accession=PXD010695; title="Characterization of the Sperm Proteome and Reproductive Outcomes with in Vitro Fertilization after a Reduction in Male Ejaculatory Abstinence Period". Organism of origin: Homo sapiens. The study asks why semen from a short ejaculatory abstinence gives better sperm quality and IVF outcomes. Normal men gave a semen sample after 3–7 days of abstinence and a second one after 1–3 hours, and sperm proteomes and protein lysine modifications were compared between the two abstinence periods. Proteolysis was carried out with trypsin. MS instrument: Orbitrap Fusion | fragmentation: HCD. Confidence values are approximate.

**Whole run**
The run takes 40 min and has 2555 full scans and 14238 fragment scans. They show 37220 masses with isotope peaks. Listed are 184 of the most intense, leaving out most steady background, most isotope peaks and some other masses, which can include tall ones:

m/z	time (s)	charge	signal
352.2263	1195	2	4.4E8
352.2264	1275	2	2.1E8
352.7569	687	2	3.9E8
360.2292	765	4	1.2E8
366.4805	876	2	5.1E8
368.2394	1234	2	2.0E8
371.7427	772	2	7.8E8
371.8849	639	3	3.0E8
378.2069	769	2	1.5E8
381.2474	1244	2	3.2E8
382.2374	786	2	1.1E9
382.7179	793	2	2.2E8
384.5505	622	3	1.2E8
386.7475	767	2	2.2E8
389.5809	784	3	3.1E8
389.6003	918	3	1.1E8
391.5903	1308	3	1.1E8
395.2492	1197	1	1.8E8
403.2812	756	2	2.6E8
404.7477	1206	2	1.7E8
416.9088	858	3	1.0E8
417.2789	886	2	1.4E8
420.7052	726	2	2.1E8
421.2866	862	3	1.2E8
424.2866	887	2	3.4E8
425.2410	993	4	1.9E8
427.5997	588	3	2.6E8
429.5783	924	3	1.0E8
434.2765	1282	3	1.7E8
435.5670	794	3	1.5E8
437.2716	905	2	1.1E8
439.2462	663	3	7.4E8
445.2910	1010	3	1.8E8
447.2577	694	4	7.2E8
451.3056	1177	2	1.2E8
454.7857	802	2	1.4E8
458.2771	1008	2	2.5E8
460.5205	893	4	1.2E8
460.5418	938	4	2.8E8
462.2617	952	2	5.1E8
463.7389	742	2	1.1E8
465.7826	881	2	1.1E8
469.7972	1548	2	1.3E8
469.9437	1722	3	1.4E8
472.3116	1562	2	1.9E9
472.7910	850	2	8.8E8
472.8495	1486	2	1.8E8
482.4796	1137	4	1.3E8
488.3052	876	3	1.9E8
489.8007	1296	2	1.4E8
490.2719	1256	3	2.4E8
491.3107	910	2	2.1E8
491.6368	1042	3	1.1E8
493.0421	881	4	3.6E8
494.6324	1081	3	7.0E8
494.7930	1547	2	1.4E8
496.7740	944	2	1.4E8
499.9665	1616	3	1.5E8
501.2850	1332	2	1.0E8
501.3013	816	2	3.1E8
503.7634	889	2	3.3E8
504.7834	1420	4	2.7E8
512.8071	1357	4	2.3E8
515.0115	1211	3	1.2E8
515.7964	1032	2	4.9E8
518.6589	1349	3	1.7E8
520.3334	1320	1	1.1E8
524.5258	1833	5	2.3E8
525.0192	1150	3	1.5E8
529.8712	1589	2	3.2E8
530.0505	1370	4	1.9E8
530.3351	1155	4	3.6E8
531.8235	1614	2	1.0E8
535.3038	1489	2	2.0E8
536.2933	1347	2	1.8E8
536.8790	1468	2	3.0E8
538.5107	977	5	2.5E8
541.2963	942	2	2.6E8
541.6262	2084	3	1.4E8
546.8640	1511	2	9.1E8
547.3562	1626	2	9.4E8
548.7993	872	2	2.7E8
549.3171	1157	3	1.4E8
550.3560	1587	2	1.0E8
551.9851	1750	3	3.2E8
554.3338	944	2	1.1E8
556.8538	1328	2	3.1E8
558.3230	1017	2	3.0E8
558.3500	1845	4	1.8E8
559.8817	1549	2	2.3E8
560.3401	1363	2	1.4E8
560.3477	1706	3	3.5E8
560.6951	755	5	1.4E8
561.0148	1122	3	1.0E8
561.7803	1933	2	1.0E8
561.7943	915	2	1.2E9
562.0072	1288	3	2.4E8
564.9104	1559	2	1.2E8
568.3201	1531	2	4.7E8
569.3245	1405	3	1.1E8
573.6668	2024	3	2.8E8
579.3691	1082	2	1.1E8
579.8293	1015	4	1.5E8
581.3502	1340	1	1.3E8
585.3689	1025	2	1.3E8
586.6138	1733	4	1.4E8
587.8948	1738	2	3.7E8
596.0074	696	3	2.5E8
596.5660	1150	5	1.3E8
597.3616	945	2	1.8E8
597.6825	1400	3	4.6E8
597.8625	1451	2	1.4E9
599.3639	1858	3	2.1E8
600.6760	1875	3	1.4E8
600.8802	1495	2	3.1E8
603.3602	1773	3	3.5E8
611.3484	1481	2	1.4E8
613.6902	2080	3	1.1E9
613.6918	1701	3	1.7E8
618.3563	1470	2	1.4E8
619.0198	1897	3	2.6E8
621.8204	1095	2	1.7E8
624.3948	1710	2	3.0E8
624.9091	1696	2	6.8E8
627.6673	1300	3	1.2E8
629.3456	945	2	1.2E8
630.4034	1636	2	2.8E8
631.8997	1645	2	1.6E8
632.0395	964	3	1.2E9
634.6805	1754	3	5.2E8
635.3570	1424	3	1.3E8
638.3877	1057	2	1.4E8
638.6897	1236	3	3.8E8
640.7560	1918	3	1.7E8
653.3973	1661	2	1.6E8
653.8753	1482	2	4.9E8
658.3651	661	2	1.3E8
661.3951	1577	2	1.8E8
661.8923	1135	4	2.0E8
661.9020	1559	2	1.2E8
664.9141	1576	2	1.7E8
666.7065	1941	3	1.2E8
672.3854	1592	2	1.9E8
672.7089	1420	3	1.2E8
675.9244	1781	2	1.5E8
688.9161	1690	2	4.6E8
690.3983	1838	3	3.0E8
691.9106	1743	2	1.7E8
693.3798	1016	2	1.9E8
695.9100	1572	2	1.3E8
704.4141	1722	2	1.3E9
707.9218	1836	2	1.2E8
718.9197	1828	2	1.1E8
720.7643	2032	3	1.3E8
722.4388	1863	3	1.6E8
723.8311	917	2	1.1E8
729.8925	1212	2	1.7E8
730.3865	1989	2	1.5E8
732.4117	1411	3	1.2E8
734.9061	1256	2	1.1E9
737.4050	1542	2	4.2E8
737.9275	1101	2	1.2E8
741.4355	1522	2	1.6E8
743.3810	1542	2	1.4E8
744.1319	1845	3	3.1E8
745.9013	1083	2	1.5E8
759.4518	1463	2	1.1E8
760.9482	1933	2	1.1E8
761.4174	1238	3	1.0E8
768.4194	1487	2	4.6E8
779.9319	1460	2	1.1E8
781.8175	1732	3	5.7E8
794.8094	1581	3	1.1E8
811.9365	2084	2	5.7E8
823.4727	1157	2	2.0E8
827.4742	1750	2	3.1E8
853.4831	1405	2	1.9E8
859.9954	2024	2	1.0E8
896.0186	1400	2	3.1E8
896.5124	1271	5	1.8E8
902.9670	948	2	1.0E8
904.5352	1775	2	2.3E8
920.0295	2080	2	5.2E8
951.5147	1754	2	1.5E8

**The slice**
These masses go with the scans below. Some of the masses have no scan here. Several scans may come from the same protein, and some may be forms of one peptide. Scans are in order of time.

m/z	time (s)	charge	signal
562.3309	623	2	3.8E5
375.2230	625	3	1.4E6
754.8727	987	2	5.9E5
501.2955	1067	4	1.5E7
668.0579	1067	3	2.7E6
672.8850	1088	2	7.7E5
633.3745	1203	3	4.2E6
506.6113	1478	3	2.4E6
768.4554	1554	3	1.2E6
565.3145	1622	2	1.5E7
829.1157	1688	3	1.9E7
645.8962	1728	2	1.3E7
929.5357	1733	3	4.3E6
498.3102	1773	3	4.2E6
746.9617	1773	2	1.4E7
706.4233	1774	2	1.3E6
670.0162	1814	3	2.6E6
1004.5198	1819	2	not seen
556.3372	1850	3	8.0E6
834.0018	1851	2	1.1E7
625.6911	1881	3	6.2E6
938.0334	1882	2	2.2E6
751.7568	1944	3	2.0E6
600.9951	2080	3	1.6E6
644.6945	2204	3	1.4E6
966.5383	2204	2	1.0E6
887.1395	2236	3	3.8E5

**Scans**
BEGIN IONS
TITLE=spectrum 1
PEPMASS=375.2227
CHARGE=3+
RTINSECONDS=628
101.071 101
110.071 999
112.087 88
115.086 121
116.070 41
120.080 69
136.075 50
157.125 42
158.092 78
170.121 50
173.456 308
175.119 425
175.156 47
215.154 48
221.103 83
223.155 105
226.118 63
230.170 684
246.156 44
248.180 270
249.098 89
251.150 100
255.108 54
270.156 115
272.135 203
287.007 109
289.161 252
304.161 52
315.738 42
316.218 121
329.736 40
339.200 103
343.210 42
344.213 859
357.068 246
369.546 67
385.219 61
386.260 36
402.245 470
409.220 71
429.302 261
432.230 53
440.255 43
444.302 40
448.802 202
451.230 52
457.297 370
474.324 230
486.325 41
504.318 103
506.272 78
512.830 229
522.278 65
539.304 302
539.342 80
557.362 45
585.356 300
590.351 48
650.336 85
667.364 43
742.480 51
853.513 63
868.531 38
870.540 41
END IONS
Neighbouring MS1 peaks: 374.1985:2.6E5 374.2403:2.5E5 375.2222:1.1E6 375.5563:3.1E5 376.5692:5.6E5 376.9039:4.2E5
Peptide candidates:
1. [TMT6plex]-NIQHINR | fairly high
Peak labels: 175.119 = y1, 289.161 = y2, 402.245 = y3, 539.304 = y4, 270.156 = y4++, 667.364 = y5, 344.213 = b1, 457.297 = b2, 585.356 = b3, 158.092 = y1-NH3, 272.135 = y2-NH3, 385.219 = y3-NH3, 522.278 = y4-NH3, 650.336 = y5-NH3, 316.218 = a1, 429.302 = a2, 557.362 = a3, 369.546 = parent-NH3+++, 223.155 = HI-CO internal, 251.150 = HI internal, 101.071 = immonium Q, 110.071 = immonium H, 112.087 = immonium R-NH3, 230.170 = tag ion

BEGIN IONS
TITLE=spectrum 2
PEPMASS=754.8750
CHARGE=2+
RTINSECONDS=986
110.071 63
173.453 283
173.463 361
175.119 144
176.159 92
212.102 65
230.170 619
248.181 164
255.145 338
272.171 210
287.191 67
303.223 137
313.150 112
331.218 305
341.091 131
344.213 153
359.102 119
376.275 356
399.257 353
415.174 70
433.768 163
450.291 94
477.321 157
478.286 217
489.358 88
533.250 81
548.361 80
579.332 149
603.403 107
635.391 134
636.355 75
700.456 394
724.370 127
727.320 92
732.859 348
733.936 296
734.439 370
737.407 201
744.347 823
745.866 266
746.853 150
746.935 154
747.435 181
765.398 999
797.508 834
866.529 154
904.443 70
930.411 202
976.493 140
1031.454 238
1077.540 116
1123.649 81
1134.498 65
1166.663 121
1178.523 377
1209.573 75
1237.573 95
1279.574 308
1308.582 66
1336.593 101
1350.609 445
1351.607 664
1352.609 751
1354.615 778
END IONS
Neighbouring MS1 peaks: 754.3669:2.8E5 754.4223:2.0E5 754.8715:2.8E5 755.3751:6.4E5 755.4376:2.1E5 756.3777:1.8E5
Peptide candidates:
1. [TMT6plex]-TFTGEPNTC[Carbamidomethyl]PR | high
Peak labels: 175.119 = y1, 272.171 = y2, 533.250 = y4, 744.347 = y6, 930.411 = y8, 1031.454 = y9, 1178.523 = y10, 331.218 = b1, 478.286 = b2, 579.332 = b3, 636.355 = b4, 765.398 = b5, 976.493 = b7, 1077.540 = b8, 1237.573 = b9, 255.145 = y2-NH3, 415.174 = y3-NH3, 727.320 = y6-NH3, 303.223 = a1, 450.291 = a2, 737.407 = a5, 1209.573 = a9, 745.866 = parent-H2O++, 313.150 = PNT internal, 230.170 = tag ion

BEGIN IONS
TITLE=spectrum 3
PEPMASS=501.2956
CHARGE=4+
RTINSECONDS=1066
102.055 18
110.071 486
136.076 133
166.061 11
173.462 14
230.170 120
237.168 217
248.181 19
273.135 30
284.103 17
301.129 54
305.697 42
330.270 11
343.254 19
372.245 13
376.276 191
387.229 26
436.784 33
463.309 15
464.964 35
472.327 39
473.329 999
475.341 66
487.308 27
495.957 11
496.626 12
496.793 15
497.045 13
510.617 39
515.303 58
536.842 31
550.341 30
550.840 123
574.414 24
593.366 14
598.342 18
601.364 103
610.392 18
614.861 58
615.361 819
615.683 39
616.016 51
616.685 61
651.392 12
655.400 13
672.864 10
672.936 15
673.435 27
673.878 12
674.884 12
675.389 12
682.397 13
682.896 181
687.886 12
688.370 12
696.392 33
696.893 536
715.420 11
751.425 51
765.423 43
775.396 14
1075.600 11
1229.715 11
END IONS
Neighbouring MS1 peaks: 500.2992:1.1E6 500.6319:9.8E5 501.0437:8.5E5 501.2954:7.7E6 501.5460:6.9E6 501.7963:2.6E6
Peptide candidates:
1. [TMT6plex]-IGDK[TMT6plex]EVEYHPK[TMT6plex] | high
Peak labels: 376.276 = y1, 473.329 = y2, 237.168 = y2++, 610.392 = y3, 305.697 = y3++, 387.229 = y4++, 496.626 = y8+++, 343.254 = b1, 515.303 = b3, 436.784 = b4++, 550.840 = b6++, 1229.715 = b7, 615.361 = b7++, 696.893 = b8++, 765.423 = b9++, 510.617 = b9+++, 593.366 = y3-NH3, 687.886 = b8-H2O++, 487.308 = a3, 496.793 = parent-H2O++++, 273.135 = YH-CO internal, 301.129 = YH internal, 715.420 = K[TMT6plex]EVE internal, 102.055 = immonium E, 110.071 = immonium H, 136.076 = immonium Y, 230.170 = tag ion, 497.045 = parent-H2O++++ iso1

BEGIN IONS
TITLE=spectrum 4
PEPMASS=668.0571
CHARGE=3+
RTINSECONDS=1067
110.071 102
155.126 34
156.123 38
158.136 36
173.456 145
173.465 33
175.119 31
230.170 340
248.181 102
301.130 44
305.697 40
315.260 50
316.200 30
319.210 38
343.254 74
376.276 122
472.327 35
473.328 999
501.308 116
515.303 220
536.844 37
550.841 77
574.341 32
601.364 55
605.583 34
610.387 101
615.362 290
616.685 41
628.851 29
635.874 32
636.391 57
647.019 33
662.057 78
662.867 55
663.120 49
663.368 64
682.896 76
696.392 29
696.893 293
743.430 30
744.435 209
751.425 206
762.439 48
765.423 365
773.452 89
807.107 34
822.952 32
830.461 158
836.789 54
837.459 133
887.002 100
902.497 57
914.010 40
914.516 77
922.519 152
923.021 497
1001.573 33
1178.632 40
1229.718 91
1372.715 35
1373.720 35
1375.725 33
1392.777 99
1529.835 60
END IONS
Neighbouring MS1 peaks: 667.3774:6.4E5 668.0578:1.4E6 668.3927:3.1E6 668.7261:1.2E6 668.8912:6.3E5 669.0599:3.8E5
Same neutral mass as scan 3, at another charge and at about the same time. Shared peaks include that scan's b7, b7++, b8++, b9++, y1, y2, y3 and y3++.
Peptide candidates:
1. [TMT6plex]-IGDK[TMT6plex]EVEYHPK[TMT6plex] | high
Peak labels: 376.276 = y1, 473.328 = y2, 610.387 = y3, 305.697 = y3++, 773.452 = y4, 902.497 = y5, 744.435 = y8++, 830.461 = y10++, 343.254 = b1, 515.303 = b3, 501.308 = b5++, 550.841 = b6++, 1229.718 = b7, 615.362 = b7++, 1392.777 = b8, 696.893 = b8++, 1529.835 = b9, 765.423 = b9++, 315.260 = a1, 662.057 = parent-H2O+++, 301.130 = YH internal, 110.071 = immonium H, 230.170 = tag ion

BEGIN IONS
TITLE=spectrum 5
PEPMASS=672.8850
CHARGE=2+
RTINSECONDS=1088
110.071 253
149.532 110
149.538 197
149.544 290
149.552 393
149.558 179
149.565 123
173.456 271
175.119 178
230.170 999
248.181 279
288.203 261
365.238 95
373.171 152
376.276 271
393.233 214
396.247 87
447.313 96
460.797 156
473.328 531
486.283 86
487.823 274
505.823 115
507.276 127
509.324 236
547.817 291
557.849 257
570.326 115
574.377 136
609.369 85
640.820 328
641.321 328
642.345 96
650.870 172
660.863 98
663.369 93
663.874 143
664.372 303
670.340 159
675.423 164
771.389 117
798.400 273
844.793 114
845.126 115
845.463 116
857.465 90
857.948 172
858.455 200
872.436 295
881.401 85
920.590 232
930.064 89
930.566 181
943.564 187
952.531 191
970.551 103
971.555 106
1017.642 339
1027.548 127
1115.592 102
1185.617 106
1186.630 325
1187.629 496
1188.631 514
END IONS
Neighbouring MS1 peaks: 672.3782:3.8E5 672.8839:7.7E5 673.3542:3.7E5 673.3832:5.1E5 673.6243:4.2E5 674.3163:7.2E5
Peptide candidates:
1. [TMT6plex]-YNYTTPK[TMT6plex] | high
Peak labels: 376.276 = y1, 473.328 = y2, 574.377 = y3, 675.423 = y4, 952.531 = y6, 393.233 = b1, 507.276 = b2, 670.340 = b3, 771.389 = b4, 872.436 = b5, 365.238 = a1, 642.345 = a3, 663.874 = parent-H2O++, 664.372 = parent-NH3++, 230.170 = tag ion

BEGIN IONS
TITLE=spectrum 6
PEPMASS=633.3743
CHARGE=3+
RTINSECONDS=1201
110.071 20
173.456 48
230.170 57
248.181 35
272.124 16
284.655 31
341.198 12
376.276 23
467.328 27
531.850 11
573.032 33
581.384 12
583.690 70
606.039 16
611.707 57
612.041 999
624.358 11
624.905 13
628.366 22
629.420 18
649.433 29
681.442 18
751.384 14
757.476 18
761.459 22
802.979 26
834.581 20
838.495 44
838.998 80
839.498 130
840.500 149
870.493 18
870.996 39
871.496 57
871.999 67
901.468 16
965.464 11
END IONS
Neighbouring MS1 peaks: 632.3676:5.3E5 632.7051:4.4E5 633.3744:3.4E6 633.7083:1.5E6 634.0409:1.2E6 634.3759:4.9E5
Peptide candidates:
1. [TMT6plex]-M[Oxidation]C[Carbamidomethyl]LSVEVTK[TMT6plex]K[TMT6plex] | fairly high
Peak labels: 376.276 = y1, 834.581 = y3, 467.328 = y4++, 531.850 = y5++, 581.384 = y6++, 624.905 = y7++, 681.442 = y8++, 761.459 = y9++, 965.464 = b6, 901.468 = b6-CH4SO, 612.041 = parent-CH4SO+++, 230.170 = tag ion

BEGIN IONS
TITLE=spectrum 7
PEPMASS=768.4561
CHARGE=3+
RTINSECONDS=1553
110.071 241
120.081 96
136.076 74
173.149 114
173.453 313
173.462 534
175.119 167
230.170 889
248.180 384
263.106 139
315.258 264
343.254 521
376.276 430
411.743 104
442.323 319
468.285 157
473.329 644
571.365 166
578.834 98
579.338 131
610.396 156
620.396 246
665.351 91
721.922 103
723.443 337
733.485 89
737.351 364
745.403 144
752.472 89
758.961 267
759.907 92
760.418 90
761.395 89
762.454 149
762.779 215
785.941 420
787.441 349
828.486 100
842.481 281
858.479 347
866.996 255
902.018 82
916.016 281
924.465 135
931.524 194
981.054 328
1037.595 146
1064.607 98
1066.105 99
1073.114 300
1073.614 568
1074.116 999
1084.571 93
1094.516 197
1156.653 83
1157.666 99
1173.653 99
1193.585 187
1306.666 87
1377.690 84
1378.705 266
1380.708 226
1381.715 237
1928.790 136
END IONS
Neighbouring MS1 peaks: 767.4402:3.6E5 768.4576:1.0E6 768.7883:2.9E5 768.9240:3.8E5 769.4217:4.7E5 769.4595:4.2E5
Peptide candidates:
1. [TMT6plex]-LVESEAPEK[TMT6plex]EIFPK[TMT6plex] | high
Peak labels: 376.276 = y1, 473.329 = y2, 620.396 = y3, 733.485 = y4, 610.396 = y6++, 723.443 = y8++, 758.961 = y9++, 866.996 = y11++, 931.524 = y12++, 981.054 = y13++, 343.254 = b1, 442.323 = b2, 571.365 = b3, 787.441 = b5, 858.479 = b6, 1084.571 = b8, 785.941 = b10++, 842.481 = b11++, 916.016 = b12++, 315.258 = a1, 762.454 = parent-H2O+++, 762.779 = parent-NH3+++, 120.081 = immonium F, 230.170 = tag ion

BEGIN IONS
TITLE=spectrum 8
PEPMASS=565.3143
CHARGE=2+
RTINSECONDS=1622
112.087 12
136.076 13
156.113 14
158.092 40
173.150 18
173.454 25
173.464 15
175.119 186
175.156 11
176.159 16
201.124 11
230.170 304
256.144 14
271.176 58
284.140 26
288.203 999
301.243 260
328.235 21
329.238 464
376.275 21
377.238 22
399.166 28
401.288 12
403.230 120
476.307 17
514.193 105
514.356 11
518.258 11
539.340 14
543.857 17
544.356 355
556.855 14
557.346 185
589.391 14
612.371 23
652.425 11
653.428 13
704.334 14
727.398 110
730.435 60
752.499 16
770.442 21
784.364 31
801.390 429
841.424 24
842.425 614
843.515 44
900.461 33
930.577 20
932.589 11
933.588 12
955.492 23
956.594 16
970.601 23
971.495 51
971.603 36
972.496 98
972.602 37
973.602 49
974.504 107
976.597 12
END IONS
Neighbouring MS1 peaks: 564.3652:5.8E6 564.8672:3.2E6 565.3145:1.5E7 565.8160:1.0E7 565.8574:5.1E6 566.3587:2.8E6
Peptide candidates:
1. [TMT6plex]-VPWDDLR | high
Peak labels: 175.119 = y1, 288.203 = y2, 403.230 = y3, 518.258 = y4, 704.334 = y5, 801.390 = y6, 329.238 = b1, 612.371 = b3, 727.398 = b4, 842.425 = b5, 158.092 = y1-NH3, 271.176 = y2-NH3, 784.364 = y6-NH3, 301.243 = a1, 256.144 = PW-CO internal, 284.140 = PW internal, 399.166 = PWD internal, 514.193 = PWDD internal, 112.087 = immonium R-NH3, 230.170 = tag ion

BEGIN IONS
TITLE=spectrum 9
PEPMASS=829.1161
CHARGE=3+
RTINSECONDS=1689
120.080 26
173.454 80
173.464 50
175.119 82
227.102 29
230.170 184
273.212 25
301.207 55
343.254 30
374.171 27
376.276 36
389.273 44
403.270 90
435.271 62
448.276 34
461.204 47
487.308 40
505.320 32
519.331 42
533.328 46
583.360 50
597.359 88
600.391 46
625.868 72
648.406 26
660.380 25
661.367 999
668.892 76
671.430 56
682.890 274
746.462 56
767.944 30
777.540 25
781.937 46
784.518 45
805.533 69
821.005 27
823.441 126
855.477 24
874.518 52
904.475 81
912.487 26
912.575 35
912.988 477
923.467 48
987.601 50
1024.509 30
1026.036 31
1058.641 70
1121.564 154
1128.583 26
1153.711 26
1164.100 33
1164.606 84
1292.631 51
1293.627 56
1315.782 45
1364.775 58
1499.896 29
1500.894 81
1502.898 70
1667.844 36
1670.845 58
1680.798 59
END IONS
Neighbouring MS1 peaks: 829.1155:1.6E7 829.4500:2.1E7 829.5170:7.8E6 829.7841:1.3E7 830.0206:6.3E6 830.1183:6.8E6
Peptide candidates:
1. [TMT6plex]-AFK[TMT6plex]PYQGNPTFDPEFIR | high
Peak labels: 175.119 = y1, 435.271 = y3, 661.367 = y5, 923.467 = y7, 1024.509 = y8, 1121.564 = y9, 1292.631 = y11, 1680.798 = y14, 301.207 = b1, 448.276 = b2, 805.533 = b3, 403.270 = b3++, 533.328 = b5++, 597.359 = b6++, 625.868 = b7++, 1364.775 = b8, 682.890 = b8++, 781.937 = b10++, 855.477 = b11++, 912.988 = b12++, 1026.036 = b14++, 904.475 = b12-NH3++, 273.212 = a1, 777.540 = a3, 823.441 = parent-NH3+++, 227.102 = PE internal, 374.171 = PEF internal, 461.204 = PTFD internal, 120.080 = immonium F, 230.170 = tag ion, 1293.627 = y11 iso1

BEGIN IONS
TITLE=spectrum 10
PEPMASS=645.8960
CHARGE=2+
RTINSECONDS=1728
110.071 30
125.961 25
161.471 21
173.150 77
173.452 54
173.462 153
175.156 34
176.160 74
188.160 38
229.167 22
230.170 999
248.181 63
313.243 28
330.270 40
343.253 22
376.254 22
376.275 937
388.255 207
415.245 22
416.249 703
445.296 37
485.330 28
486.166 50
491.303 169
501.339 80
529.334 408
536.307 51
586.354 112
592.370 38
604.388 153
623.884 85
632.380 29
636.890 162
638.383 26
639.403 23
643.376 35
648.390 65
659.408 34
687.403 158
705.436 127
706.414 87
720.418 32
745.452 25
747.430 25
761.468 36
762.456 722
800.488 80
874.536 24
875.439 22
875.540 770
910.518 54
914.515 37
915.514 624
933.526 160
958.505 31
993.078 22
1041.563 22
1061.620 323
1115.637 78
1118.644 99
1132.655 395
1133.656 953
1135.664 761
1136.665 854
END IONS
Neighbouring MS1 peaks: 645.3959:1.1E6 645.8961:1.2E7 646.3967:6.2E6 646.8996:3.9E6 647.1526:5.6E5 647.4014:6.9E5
Peptide candidates:
1. [TMT6plex]-WLGTLDK[TMT6plex] | high
Peak labels: 376.275 = y1, 491.303 = y2, 604.388 = y3, 705.436 = y4, 762.456 = y5, 875.540 = y6, 416.249 = b1, 529.334 = b2, 586.354 = b3, 687.403 = b4, 800.488 = b5, 915.514 = b6, 388.255 = a1, 501.339 = a2, 659.408 = a4, 636.890 = parent-H2O++, 230.170 = tag ion

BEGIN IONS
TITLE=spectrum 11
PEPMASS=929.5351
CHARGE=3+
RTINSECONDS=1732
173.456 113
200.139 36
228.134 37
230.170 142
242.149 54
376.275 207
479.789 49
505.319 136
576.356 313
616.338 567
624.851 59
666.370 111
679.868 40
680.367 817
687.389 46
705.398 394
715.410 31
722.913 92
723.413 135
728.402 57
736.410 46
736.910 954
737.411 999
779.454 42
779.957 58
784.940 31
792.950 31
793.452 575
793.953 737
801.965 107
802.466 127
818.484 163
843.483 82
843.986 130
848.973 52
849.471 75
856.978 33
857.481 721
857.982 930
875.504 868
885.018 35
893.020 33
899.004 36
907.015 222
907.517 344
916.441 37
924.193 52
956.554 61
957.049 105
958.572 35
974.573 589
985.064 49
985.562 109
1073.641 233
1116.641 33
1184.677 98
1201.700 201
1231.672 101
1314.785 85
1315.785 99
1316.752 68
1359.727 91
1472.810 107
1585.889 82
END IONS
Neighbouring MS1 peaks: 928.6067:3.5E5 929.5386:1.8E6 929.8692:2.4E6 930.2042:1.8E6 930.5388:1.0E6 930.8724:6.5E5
Peptide candidates:
1. [TMT6plex]-QK[TMT6plex]NESADQLIQVVGIEAEK[TMT6plex] | high
Peak labels: 376.275 = y1, 505.319 = y2, 576.356 = y3, 705.398 = y4, 818.484 = y5, 875.504 = y6, 974.573 = y7, 1073.641 = y8, 1201.700 = y9, 1314.785 = y10, 958.572 = b4, 479.789 = b4++, 1116.641 = b6, 1231.672 = b7, 616.338 = b7++, 1359.727 = b8, 680.367 = b8++, 1472.810 = b9, 736.910 = b9++, 1585.889 = b10, 793.452 = b10++, 857.481 = b11++, 907.015 = b12++, 956.554 = b13++, 985.064 = b14++, 687.389 = y4-H2O, 1184.677 = y9-NH3, 728.402 = b9-NH3++, 784.940 = b10-NH3++, 848.973 = b11-NH3++, 200.139 = QV-CO internal, 228.134 = QV internal, 242.149 = QL internal, 230.170 = tag ion, 737.411 = b9++ iso1, 793.953 = b10++ iso1, 849.471 = b11-NH3++ iso1, 857.982 = b11++ iso1, 907.517 = b12++ iso1, 957.049 = b13++ iso1, 985.562 = b14++ iso1, 1315.785 = y10 iso1

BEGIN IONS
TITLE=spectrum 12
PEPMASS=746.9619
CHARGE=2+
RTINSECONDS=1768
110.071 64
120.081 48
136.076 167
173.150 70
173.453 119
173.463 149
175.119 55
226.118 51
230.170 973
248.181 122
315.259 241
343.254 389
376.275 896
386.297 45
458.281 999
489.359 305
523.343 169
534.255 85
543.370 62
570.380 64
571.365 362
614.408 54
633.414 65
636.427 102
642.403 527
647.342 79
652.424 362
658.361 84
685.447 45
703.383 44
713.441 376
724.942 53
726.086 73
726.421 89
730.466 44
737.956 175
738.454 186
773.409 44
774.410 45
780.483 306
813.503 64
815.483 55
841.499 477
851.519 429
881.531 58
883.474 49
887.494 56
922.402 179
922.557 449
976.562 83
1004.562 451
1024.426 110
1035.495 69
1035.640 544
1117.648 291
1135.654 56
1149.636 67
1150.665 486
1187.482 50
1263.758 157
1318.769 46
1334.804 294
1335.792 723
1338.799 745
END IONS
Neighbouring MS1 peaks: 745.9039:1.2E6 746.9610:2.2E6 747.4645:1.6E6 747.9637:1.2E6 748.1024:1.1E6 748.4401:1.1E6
Peptide candidates:
1. [TMT6plex]-IDLAAQYIK[TMT6plex] | high
Peak labels: 376.275 = y1, 489.359 = y2, 652.424 = y3, 780.483 = y4, 851.519 = y5, 922.557 = y6, 1035.640 = y7, 1150.665 = y8, 343.254 = b1, 458.281 = b2, 571.365 = b3, 642.403 = b4, 713.441 = b5, 841.499 = b6, 1004.562 = b7, 1117.648 = b8, 315.259 = a1, 543.370 = a3, 614.408 = a4, 685.447 = a5, 813.503 = a6, 976.562 = a7, 737.956 = parent-H2O++, 738.454 = parent-NH3++, 136.076 = immonium Y, 230.170 = tag ion

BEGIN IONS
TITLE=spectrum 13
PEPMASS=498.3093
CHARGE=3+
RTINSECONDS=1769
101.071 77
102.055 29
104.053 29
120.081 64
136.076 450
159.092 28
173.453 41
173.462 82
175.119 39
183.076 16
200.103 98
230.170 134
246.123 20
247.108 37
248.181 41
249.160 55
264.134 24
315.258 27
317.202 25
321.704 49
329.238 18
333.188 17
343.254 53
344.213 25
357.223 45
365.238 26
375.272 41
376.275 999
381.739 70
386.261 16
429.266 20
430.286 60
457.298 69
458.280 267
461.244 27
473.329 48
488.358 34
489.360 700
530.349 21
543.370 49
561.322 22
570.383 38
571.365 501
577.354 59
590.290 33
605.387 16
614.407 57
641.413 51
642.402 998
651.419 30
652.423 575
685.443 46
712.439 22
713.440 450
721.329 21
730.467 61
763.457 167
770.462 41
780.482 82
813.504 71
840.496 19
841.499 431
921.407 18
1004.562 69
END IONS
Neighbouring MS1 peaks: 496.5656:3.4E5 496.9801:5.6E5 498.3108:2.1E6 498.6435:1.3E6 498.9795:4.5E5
The same neutral mass as scan 12, at another charge and at about the same time. Recurring here: that scan's b4, b5, b6, b7, y1, y2, y3 and y4.
Peptide candidates:
1. [TMT6plex]-IDLAAQYIK[TMT6plex] | high
Peak labels: 376.275 = y1, 489.360 = y2, 652.423 = y3, 780.482 = y4, 343.254 = b1, 458.280 = b2, 571.365 = b3, 642.402 = b4, 713.440 = b5, 841.499 = b6, 1004.562 = b7, 763.457 = y4-NH3, 315.258 = a1, 430.286 = a2, 543.370 = a3, 614.407 = a4, 685.443 = a5, 813.504 = a6, 200.103 = AQ internal, 101.071 = immonium Q, 136.076 = immonium Y, 230.170 = tag ion

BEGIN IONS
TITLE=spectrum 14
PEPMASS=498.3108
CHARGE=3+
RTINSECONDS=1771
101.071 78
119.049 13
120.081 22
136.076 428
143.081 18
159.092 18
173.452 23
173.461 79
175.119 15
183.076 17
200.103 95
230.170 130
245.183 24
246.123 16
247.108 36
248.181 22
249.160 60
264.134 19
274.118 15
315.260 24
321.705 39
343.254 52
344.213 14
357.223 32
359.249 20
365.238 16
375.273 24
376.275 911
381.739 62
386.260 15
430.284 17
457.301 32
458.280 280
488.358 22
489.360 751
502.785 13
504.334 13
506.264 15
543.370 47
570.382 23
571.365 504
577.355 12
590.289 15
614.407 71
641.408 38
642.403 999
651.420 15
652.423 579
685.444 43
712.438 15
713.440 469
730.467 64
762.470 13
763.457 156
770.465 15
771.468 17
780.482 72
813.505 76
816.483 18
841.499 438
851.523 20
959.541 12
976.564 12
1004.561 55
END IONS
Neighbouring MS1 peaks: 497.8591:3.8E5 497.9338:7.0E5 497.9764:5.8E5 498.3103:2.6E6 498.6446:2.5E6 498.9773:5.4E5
The same neutral mass as scan 12, in a different charge state and at about the same time. Recurring here: scan 12's b5, b6, b7, y1, y2, y3, y4 and y5.
Peptide candidates:
1. [TMT6plex]-IDLAAQYIK[TMT6plex] | high
Peak labels: 376.275 = y1, 489.360 = y2, 245.183 = y2++, 652.423 = y3, 780.482 = y4, 851.523 = y5, 343.254 = b1, 458.280 = b2, 571.365 = b3, 642.403 = b4, 713.440 = b5, 841.499 = b6, 1004.561 = b7, 359.249 = y1-NH3, 762.470 = y4-H2O, 763.457 = y4-NH3, 315.260 = a1, 430.284 = a2, 543.370 = a3, 614.407 = a4, 685.444 = a5, 813.505 = a6, 976.564 = a7, 143.081 = AA internal, 200.103 = AQ internal, 101.071 = immonium Q, 136.076 = immonium Y, 230.170 = tag ion

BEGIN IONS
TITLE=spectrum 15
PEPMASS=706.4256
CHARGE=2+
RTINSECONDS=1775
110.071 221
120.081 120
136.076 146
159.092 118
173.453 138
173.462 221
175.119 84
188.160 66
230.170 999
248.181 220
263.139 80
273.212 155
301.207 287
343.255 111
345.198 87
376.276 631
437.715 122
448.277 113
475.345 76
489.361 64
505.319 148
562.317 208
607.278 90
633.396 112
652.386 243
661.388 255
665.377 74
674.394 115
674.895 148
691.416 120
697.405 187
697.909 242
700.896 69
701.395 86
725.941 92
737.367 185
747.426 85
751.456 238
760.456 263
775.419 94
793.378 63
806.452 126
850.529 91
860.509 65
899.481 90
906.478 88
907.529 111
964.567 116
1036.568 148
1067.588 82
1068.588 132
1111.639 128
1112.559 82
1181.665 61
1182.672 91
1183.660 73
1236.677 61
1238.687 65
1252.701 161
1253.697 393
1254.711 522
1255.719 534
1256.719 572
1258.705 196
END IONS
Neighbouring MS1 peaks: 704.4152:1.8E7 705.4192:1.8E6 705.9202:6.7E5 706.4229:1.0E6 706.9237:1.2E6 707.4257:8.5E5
Peptide candidates:
1. [TMT6plex]-AFNVVFEK[TMT6plex] | fairly high
Peak labels: 376.276 = y1, 505.319 = y2, 652.386 = y3, 751.456 = y4, 850.529 = y5, 964.567 = y6, 1111.639 = y7, 301.207 = b1, 448.277 = b2, 562.317 = b3, 661.388 = b4, 760.456 = b5, 907.529 = b6, 1036.568 = b7, 273.212 = a1, 633.396 = a4, 697.909 = parent-NH3++, 120.081 = immonium F, 230.170 = tag ion

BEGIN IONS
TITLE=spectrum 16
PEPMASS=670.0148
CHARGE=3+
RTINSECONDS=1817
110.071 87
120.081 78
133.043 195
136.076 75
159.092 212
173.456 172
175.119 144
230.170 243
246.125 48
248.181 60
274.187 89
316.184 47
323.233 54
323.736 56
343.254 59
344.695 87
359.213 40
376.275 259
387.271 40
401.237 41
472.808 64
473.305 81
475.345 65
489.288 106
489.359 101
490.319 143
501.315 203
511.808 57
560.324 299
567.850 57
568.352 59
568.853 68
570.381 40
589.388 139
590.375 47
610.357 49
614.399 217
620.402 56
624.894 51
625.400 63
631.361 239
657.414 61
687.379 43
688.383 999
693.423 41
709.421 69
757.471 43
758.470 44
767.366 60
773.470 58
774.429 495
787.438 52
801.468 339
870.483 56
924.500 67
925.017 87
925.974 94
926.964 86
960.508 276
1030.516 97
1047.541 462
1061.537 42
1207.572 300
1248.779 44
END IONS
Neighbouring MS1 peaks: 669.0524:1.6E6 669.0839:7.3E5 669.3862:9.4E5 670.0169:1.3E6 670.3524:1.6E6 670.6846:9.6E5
Peptide candidates:
1. [TMT6plex]-STAAAGLC[Carbamidomethyl]SWC[Carbamidomethyl]INIVR | high
Peak labels: 175.119 = y1, 274.187 = y2, 387.271 = y3, 501.315 = y4, 614.399 = y5, 774.429 = y6, 960.508 = y7, 1047.541 = y8, 1207.572 = y9, 489.288 = b3, 560.324 = b4, 631.361 = b5, 688.383 = b6, 801.468 = b7, 1030.516 = b9-H2O, 773.470 = a7, 133.043 = immonium C(cam), 159.092 = immonium W, 230.170 = tag ion

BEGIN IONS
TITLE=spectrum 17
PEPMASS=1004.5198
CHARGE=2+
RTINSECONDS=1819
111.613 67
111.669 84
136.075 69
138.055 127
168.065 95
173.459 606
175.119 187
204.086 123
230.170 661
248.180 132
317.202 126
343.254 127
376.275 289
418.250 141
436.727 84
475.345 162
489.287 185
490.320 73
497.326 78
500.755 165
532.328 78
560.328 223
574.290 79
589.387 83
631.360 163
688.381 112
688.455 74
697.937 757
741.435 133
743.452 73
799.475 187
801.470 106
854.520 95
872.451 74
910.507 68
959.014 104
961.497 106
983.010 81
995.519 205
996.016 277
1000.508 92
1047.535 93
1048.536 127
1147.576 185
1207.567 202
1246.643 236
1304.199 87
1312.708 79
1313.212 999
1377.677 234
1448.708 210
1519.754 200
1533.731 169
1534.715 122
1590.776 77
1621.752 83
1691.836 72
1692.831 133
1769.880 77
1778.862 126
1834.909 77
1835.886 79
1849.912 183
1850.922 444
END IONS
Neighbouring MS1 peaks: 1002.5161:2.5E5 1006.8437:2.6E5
The same neutral mass as scan 16, at another charge and at about the same time. Shared peaks include that scan's b3, b4, b5, b6, b7, y1, y8 and y9.
Peptide candidates:
1. [TMT6plex]-STAAAGLC[Carbamidomethyl]SWC[Carbamidomethyl]INIVR | high
Peak labels: 175.119 = y1, 1047.535 = y8, 1207.567 = y9, 1377.677 = y11, 1448.708 = y12, 1519.754 = y13, 1590.776 = y14, 1691.836 = y15, 317.202 = b1, 418.250 = b2, 489.287 = b3, 560.328 = b4, 631.360 = b5, 688.381 = b6, 801.470 = b7, 961.497 = b8, 1048.536 = b9, 1621.752 = b13, 532.328 = a4, 995.519 = parent-H2O++, 996.016 = parent-NH3++, 230.170 = tag ion, 1692.831 = y15 iso1

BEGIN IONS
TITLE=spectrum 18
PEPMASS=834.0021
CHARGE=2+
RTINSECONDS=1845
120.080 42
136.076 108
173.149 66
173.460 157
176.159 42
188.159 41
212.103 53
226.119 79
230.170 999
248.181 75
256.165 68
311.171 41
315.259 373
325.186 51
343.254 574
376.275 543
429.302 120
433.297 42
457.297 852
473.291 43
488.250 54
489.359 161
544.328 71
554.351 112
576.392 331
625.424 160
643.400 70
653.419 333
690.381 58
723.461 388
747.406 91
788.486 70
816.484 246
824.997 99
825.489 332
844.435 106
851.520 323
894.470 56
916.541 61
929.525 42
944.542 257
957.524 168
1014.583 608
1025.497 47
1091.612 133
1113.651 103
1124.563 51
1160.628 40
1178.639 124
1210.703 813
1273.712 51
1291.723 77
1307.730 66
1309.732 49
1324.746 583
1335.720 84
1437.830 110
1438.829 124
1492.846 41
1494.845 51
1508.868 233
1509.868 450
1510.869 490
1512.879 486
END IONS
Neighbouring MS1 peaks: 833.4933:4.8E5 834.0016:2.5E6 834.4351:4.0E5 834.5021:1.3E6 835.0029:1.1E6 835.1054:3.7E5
Peptide candidates:
1. [TMT6plex]-INPVYQFSLK[TMT6plex] | high
Peak labels: 376.275 = y1, 489.359 = y2, 576.392 = y3, 723.461 = y4, 851.520 = y5, 1014.583 = y6, 1113.651 = y7, 1210.703 = y8, 1324.746 = y9, 343.254 = b1, 457.297 = b2, 554.351 = b3, 653.419 = b4, 816.484 = b5, 944.542 = b6, 1091.612 = b7, 1178.639 = b8, 1291.723 = b9, 1307.730 = y9-NH3, 1160.628 = b8-H2O, 1273.712 = b9-H2O, 315.259 = a1, 429.302 = a2, 625.424 = a4, 788.486 = a5, 916.541 = a6, 824.997 = parent-H2O++, 825.489 = parent-NH3++, 212.103 = NP internal, 311.171 = NPV internal, 488.250 = PVYQ internal, 120.080 = immonium F, 136.076 = immonium Y, 230.170 = tag ion

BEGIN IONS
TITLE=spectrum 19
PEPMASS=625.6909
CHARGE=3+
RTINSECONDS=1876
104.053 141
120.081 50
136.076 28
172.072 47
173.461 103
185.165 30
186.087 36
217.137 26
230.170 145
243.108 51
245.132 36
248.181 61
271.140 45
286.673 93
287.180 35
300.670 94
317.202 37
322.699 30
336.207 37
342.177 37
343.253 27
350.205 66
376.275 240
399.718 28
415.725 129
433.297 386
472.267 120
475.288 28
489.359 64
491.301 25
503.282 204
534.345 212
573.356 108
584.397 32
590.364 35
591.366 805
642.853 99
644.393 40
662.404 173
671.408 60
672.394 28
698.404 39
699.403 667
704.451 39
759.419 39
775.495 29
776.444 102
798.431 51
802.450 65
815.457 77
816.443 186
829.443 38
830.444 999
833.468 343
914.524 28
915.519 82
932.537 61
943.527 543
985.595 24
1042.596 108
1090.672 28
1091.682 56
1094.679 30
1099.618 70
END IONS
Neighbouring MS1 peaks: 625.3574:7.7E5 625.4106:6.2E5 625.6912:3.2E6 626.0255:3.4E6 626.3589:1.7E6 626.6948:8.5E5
Peptide candidates:
1. [TMT6plex]-SWPVMLVGNAGTGK[TMT6plex] | high
Peak labels: 376.275 = y1, 433.297 = y2, 534.345 = y3, 591.366 = y4, 662.404 = y5, 776.444 = y6, 833.468 = y7, 932.537 = y8, 317.202 = b1, 503.282 = b2, 699.403 = b4, 830.444 = b5, 943.527 = b6, 1042.596 = b7, 1099.618 = b8, 573.356 = y4-H2O, 287.180 = y4-H2O++, 644.393 = y5-H2O, 322.699 = y5-H2O++, 759.419 = y6-NH3, 815.457 = y7-H2O, 816.443 = y7-NH3, 914.524 = y8-H2O, 475.288 = a2, 671.408 = a4, 802.450 = a5, 172.072 = GN internal, 186.087 = NA internal, 217.137 = ML-CO internal, 243.108 = GNA internal, 245.132 = ML internal, 271.140 = VGN internal, 342.177 = VGNA internal, 104.053 = immonium M, 230.170 = tag ion

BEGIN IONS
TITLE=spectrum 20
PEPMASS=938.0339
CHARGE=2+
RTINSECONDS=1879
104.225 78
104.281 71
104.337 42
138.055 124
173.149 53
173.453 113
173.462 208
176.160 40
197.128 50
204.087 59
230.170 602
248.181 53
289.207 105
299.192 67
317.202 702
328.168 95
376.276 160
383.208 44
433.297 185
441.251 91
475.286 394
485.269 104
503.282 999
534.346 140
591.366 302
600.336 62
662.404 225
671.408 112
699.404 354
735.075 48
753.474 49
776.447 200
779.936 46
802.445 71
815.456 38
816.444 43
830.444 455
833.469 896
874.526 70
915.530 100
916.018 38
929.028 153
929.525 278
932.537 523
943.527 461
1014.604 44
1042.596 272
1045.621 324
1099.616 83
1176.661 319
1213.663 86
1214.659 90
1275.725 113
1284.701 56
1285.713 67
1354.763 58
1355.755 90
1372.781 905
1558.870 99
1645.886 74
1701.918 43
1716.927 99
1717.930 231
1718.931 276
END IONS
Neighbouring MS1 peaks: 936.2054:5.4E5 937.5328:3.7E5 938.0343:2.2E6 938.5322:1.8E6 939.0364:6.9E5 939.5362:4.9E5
Same neutral mass as scan 19, at another charge and at about the same time. Shared peaks include that scan's y1, y2, y3, y4, y5, y6, y7 and y8.
Peptide candidates:
1. [TMT6plex]-SWPVMLVGNAGTGK[TMT6plex] | high
Peak labels: 376.276 = y1, 433.297 = y2, 534.346 = y3, 591.366 = y4, 662.404 = y5, 776.447 = y6, 833.469 = y7, 932.537 = y8, 1045.621 = y9, 1176.661 = y10, 1275.725 = y11, 1372.781 = y12, 1558.870 = y13, 779.936 = y13++, 317.202 = b1, 503.282 = b2, 600.336 = b3, 699.404 = b4, 830.444 = b5, 943.527 = b6, 1042.596 = b7, 1099.616 = b8, 1213.663 = b9, 1284.701 = b10, 815.456 = y7-H2O, 816.444 = y7-NH3, 1354.763 = y12-H2O, 1355.755 = y12-NH3, 485.269 = b2-H2O, 289.207 = a1, 475.286 = a2, 671.408 = a4, 802.445 = a5, 915.530 = a6, 1014.604 = a7, 929.028 = parent-H2O++, 929.525 = parent-NH3++, 197.128 = PV internal, 328.168 = PVM internal, 383.208 = WPV internal, 441.251 = PVML internal, 230.170 = tag ion, 1214.659 = b9 iso1, 1285.713 = b10 iso1

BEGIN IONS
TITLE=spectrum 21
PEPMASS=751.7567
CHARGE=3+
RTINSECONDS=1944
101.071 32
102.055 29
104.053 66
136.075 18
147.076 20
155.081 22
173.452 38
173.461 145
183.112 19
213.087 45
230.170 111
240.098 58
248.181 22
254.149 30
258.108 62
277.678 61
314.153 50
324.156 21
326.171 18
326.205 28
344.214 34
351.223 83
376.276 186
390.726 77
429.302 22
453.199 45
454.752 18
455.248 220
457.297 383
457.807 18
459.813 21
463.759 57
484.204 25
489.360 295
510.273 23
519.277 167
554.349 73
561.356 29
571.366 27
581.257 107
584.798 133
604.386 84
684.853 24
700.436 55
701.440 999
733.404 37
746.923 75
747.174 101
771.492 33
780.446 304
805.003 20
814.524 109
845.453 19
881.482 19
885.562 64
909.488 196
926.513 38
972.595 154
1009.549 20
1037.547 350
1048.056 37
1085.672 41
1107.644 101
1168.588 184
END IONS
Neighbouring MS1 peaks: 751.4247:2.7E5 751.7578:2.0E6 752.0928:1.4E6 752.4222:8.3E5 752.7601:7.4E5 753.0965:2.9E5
Peptide candidates:
1. [TMT6plex]-NLPPEEQMISALPDIK[TMT6plex] | high
Peak labels: 376.276 = y1, 489.360 = y2, 604.386 = y3, 701.440 = y4, 351.223 = y4++, 814.524 = y5, 885.562 = y6, 972.595 = y7, 1085.672 = y8, 344.214 = b1, 457.297 = b2, 554.349 = b3, 780.446 = b5, 909.488 = b6, 1037.547 = b7, 1168.588 = b8, 429.302 = a2, 1009.549 = a7, 213.087 = PD internal, 240.098 = EQ-H2O internal, 258.108 = EQ internal, 324.156 = PPE internal, 326.171 = LPD internal, 453.199 = PPEE internal, 484.204 = PEEQ internal, 581.257 = PPEEQ internal, 101.071 = immonium Q, 102.055 = immonium E, 104.053 = immonium M, 230.170 = tag ion

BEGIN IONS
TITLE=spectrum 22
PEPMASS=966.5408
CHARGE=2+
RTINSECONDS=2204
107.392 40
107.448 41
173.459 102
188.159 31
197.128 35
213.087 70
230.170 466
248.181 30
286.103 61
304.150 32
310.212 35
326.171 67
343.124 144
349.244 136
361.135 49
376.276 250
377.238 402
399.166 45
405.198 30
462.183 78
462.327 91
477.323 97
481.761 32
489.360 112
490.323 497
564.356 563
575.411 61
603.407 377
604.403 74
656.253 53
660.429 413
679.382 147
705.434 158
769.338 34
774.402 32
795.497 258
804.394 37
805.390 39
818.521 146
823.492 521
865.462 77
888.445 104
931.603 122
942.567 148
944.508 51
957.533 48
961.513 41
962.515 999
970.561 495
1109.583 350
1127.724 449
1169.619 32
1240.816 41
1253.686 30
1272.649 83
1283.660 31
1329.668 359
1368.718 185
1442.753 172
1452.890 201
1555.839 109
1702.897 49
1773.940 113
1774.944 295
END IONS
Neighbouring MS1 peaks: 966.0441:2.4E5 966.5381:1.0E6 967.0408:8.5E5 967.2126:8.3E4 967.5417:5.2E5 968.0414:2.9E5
Peptide candidates:
1. [TMT6plex]-FLLGYFPWDSTK[TMT6plex] | high
Peak labels: 376.276 = y1, 477.323 = y2, 564.356 = y3, 679.382 = y4, 865.462 = y5, 962.515 = y6, 481.761 = y6++, 1109.583 = y7, 1272.649 = y8, 1329.668 = y9, 1442.753 = y10, 1555.839 = y11, 377.238 = b1, 490.323 = b2, 603.407 = b3, 660.429 = b4, 823.492 = b5, 970.561 = b6, 1253.686 = b8, 1368.718 = b9, 944.508 = y6-H2O, 349.244 = a1, 462.327 = a2, 575.411 = a3, 795.497 = a5, 942.567 = a6, 957.533 = parent-H2O++, 399.166 = PWD internal, 230.170 = tag ion

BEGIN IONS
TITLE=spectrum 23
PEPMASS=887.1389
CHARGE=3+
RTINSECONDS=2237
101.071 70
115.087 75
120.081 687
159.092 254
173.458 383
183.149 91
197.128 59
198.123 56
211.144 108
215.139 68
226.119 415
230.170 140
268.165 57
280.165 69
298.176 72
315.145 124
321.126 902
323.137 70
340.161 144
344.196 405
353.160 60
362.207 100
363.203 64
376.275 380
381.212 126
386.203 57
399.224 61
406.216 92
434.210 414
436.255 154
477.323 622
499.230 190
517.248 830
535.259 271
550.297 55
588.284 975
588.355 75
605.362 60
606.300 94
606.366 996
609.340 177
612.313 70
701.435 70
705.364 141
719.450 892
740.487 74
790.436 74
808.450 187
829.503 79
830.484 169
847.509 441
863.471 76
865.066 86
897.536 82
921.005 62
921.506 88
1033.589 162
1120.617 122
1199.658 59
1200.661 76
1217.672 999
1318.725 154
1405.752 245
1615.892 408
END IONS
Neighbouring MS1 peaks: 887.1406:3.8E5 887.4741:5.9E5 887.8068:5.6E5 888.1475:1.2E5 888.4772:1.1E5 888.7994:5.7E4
Peptide candidates:
1. [Acetyl]-MFLTAVNPQPLSTPSWQIETK[TMT6plex] | high
Peak labels: 376.275 = y1, 477.323 = y2, 606.366 = y3, 719.450 = y4, 847.509 = y5, 1033.589 = y6, 1120.617 = y7, 1217.672 = y8, 609.340 = y8++, 1318.725 = y9, 1405.752 = y10, 1615.892 = y12, 808.450 = y12++, 921.005 = y14++, 321.126 = b2, 434.210 = b3, 535.259 = b4, 606.300 = b5, 705.364 = b6, 588.355 = y3-H2O, 701.435 = y4-H2O, 829.503 = y5-H2O, 830.484 = y5-NH3, 1199.658 = y8-H2O, 863.471 = y13-H2O++, 517.248 = b4-H2O, 588.284 = b5-H2O, 406.216 = a3, 183.149 = PL-CO internal, 197.128 = LT-H2O internal, 198.123 = PQ-CO internal, 211.144 = PL internal, 215.139 = LT internal, 226.119 = PQ internal, 280.165 = PLS-H2O internal, 298.176 = PLS internal, 315.145 = WQ internal, 340.161 = NPQ internal, 344.196 = FLT-H2O internal, 362.207 = FLT internal, 386.203 = TAVN internal, 399.224 = PLST internal, 436.255 = PQPL internal, 499.230 = PSWQ internal, 612.313 = PSWQI internal, 101.071 = immonium Q, 120.081 = immonium F, 159.092 = immonium W, 230.170 = tag ion, 921.506 = y14++ iso1, 1200.661 = y8-H2O iso1

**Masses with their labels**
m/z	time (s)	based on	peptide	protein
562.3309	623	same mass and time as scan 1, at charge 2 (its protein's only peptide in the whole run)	[TMT6plex]-NIQHINR	YBEY (rests on one peptide)
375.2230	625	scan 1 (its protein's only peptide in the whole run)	[TMT6plex]-NIQHINR	YBEY (rests on one peptide)
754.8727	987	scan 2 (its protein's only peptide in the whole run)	[TMT6plex]-TFTGEPNTC[Carbamidomethyl]PR	CRIP2 (rests on one peptide)
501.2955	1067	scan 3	[TMT6plex]-IGDK[TMT6plex]EVEYHPK[TMT6plex]	DNAH17
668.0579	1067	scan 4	[TMT6plex]-IGDK[TMT6plex]EVEYHPK[TMT6plex]	DNAH17
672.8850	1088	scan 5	[TMT6plex]-YNYTTPK[TMT6plex]	DNAH17 (or a close relative)
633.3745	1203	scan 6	[TMT6plex]-M[Oxidation]C[Carbamidomethyl]LSVEVTK[TMT6plex]K[TMT6plex]	DNAH17
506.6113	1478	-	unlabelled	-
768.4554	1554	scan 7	[TMT6plex]-LVESEAPEK[TMT6plex]EIFPK[TMT6plex]	DNAH17
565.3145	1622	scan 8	[TMT6plex]-VPWDDLR	DNAH17
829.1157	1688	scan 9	[TMT6plex]-AFK[TMT6plex]PYQGNPTFDPEFIR	DNAH17
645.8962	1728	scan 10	[TMT6plex]-WLGTLDK[TMT6plex]	DNAH17
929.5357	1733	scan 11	[TMT6plex]-QK[TMT6plex]NESADQLIQVVGIEAEK[TMT6plex]	DNAH17
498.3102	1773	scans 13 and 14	[TMT6plex]-IDLAAQYIK[TMT6plex]	DNAH17
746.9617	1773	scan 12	[TMT6plex]-IDLAAQYIK[TMT6plex]	DNAH17
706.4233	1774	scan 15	[TMT6plex]-AFNVVFEK[TMT6plex]	DNAH17
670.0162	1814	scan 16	[TMT6plex]-STAAAGLC[Carbamidomethyl]SWC[Carbamidomethyl]INIVR	DNAH17
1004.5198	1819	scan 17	[TMT6plex]-STAAAGLC[Carbamidomethyl]SWC[Carbamidomethyl]INIVR	DNAH17
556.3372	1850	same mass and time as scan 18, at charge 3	[TMT6plex]-INPVYQFSLK[TMT6plex]	DNAH17
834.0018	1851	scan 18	[TMT6plex]-INPVYQFSLK[TMT6plex]	DNAH17
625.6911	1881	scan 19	[TMT6plex]-SWPVMLVGNAGTGK[TMT6plex]	DNAH17
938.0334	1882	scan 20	[TMT6plex]-SWPVMLVGNAGTGK[TMT6plex]	DNAH17
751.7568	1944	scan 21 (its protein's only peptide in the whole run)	[TMT6plex]-NLPPEEQMISALPDIK[TMT6plex]	PPM1G (rests on one peptide)
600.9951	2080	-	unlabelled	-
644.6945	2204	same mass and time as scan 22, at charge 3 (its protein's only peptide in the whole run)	[TMT6plex]-FLLGYFPWDSTK[TMT6plex]	TBC1D15 (rests on one peptide)
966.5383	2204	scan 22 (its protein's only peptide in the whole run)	[TMT6plex]-FLLGYFPWDSTK[TMT6plex]	TBC1D15 (rests on one peptide)
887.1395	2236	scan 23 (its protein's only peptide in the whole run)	[Acetyl]-MFLTAVNPQPLSTPSWQIETK[TMT6plex]	CFAP107 (rests on one peptide)

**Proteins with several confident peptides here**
- Scans 3, 4, 5, 6, 7, 8, 9, 10, 11, 12, 13, 14, 15, 16, 17, 18, 19 and 20: 13 peptides of Dynein axonemal heavy chain 17 (DNAH17, Q9UFH2). These scans cover residues 2448-2461, 2838-2846, 3012-3018, 3075-3093, 3216-3232, 3235-3250, 3514-3524, 3671-3688, 3803-3816, 3943-3949, 4076-4082 and 4350-4359 of its 4462 residues. 1 of the peptides could also come from a close relative.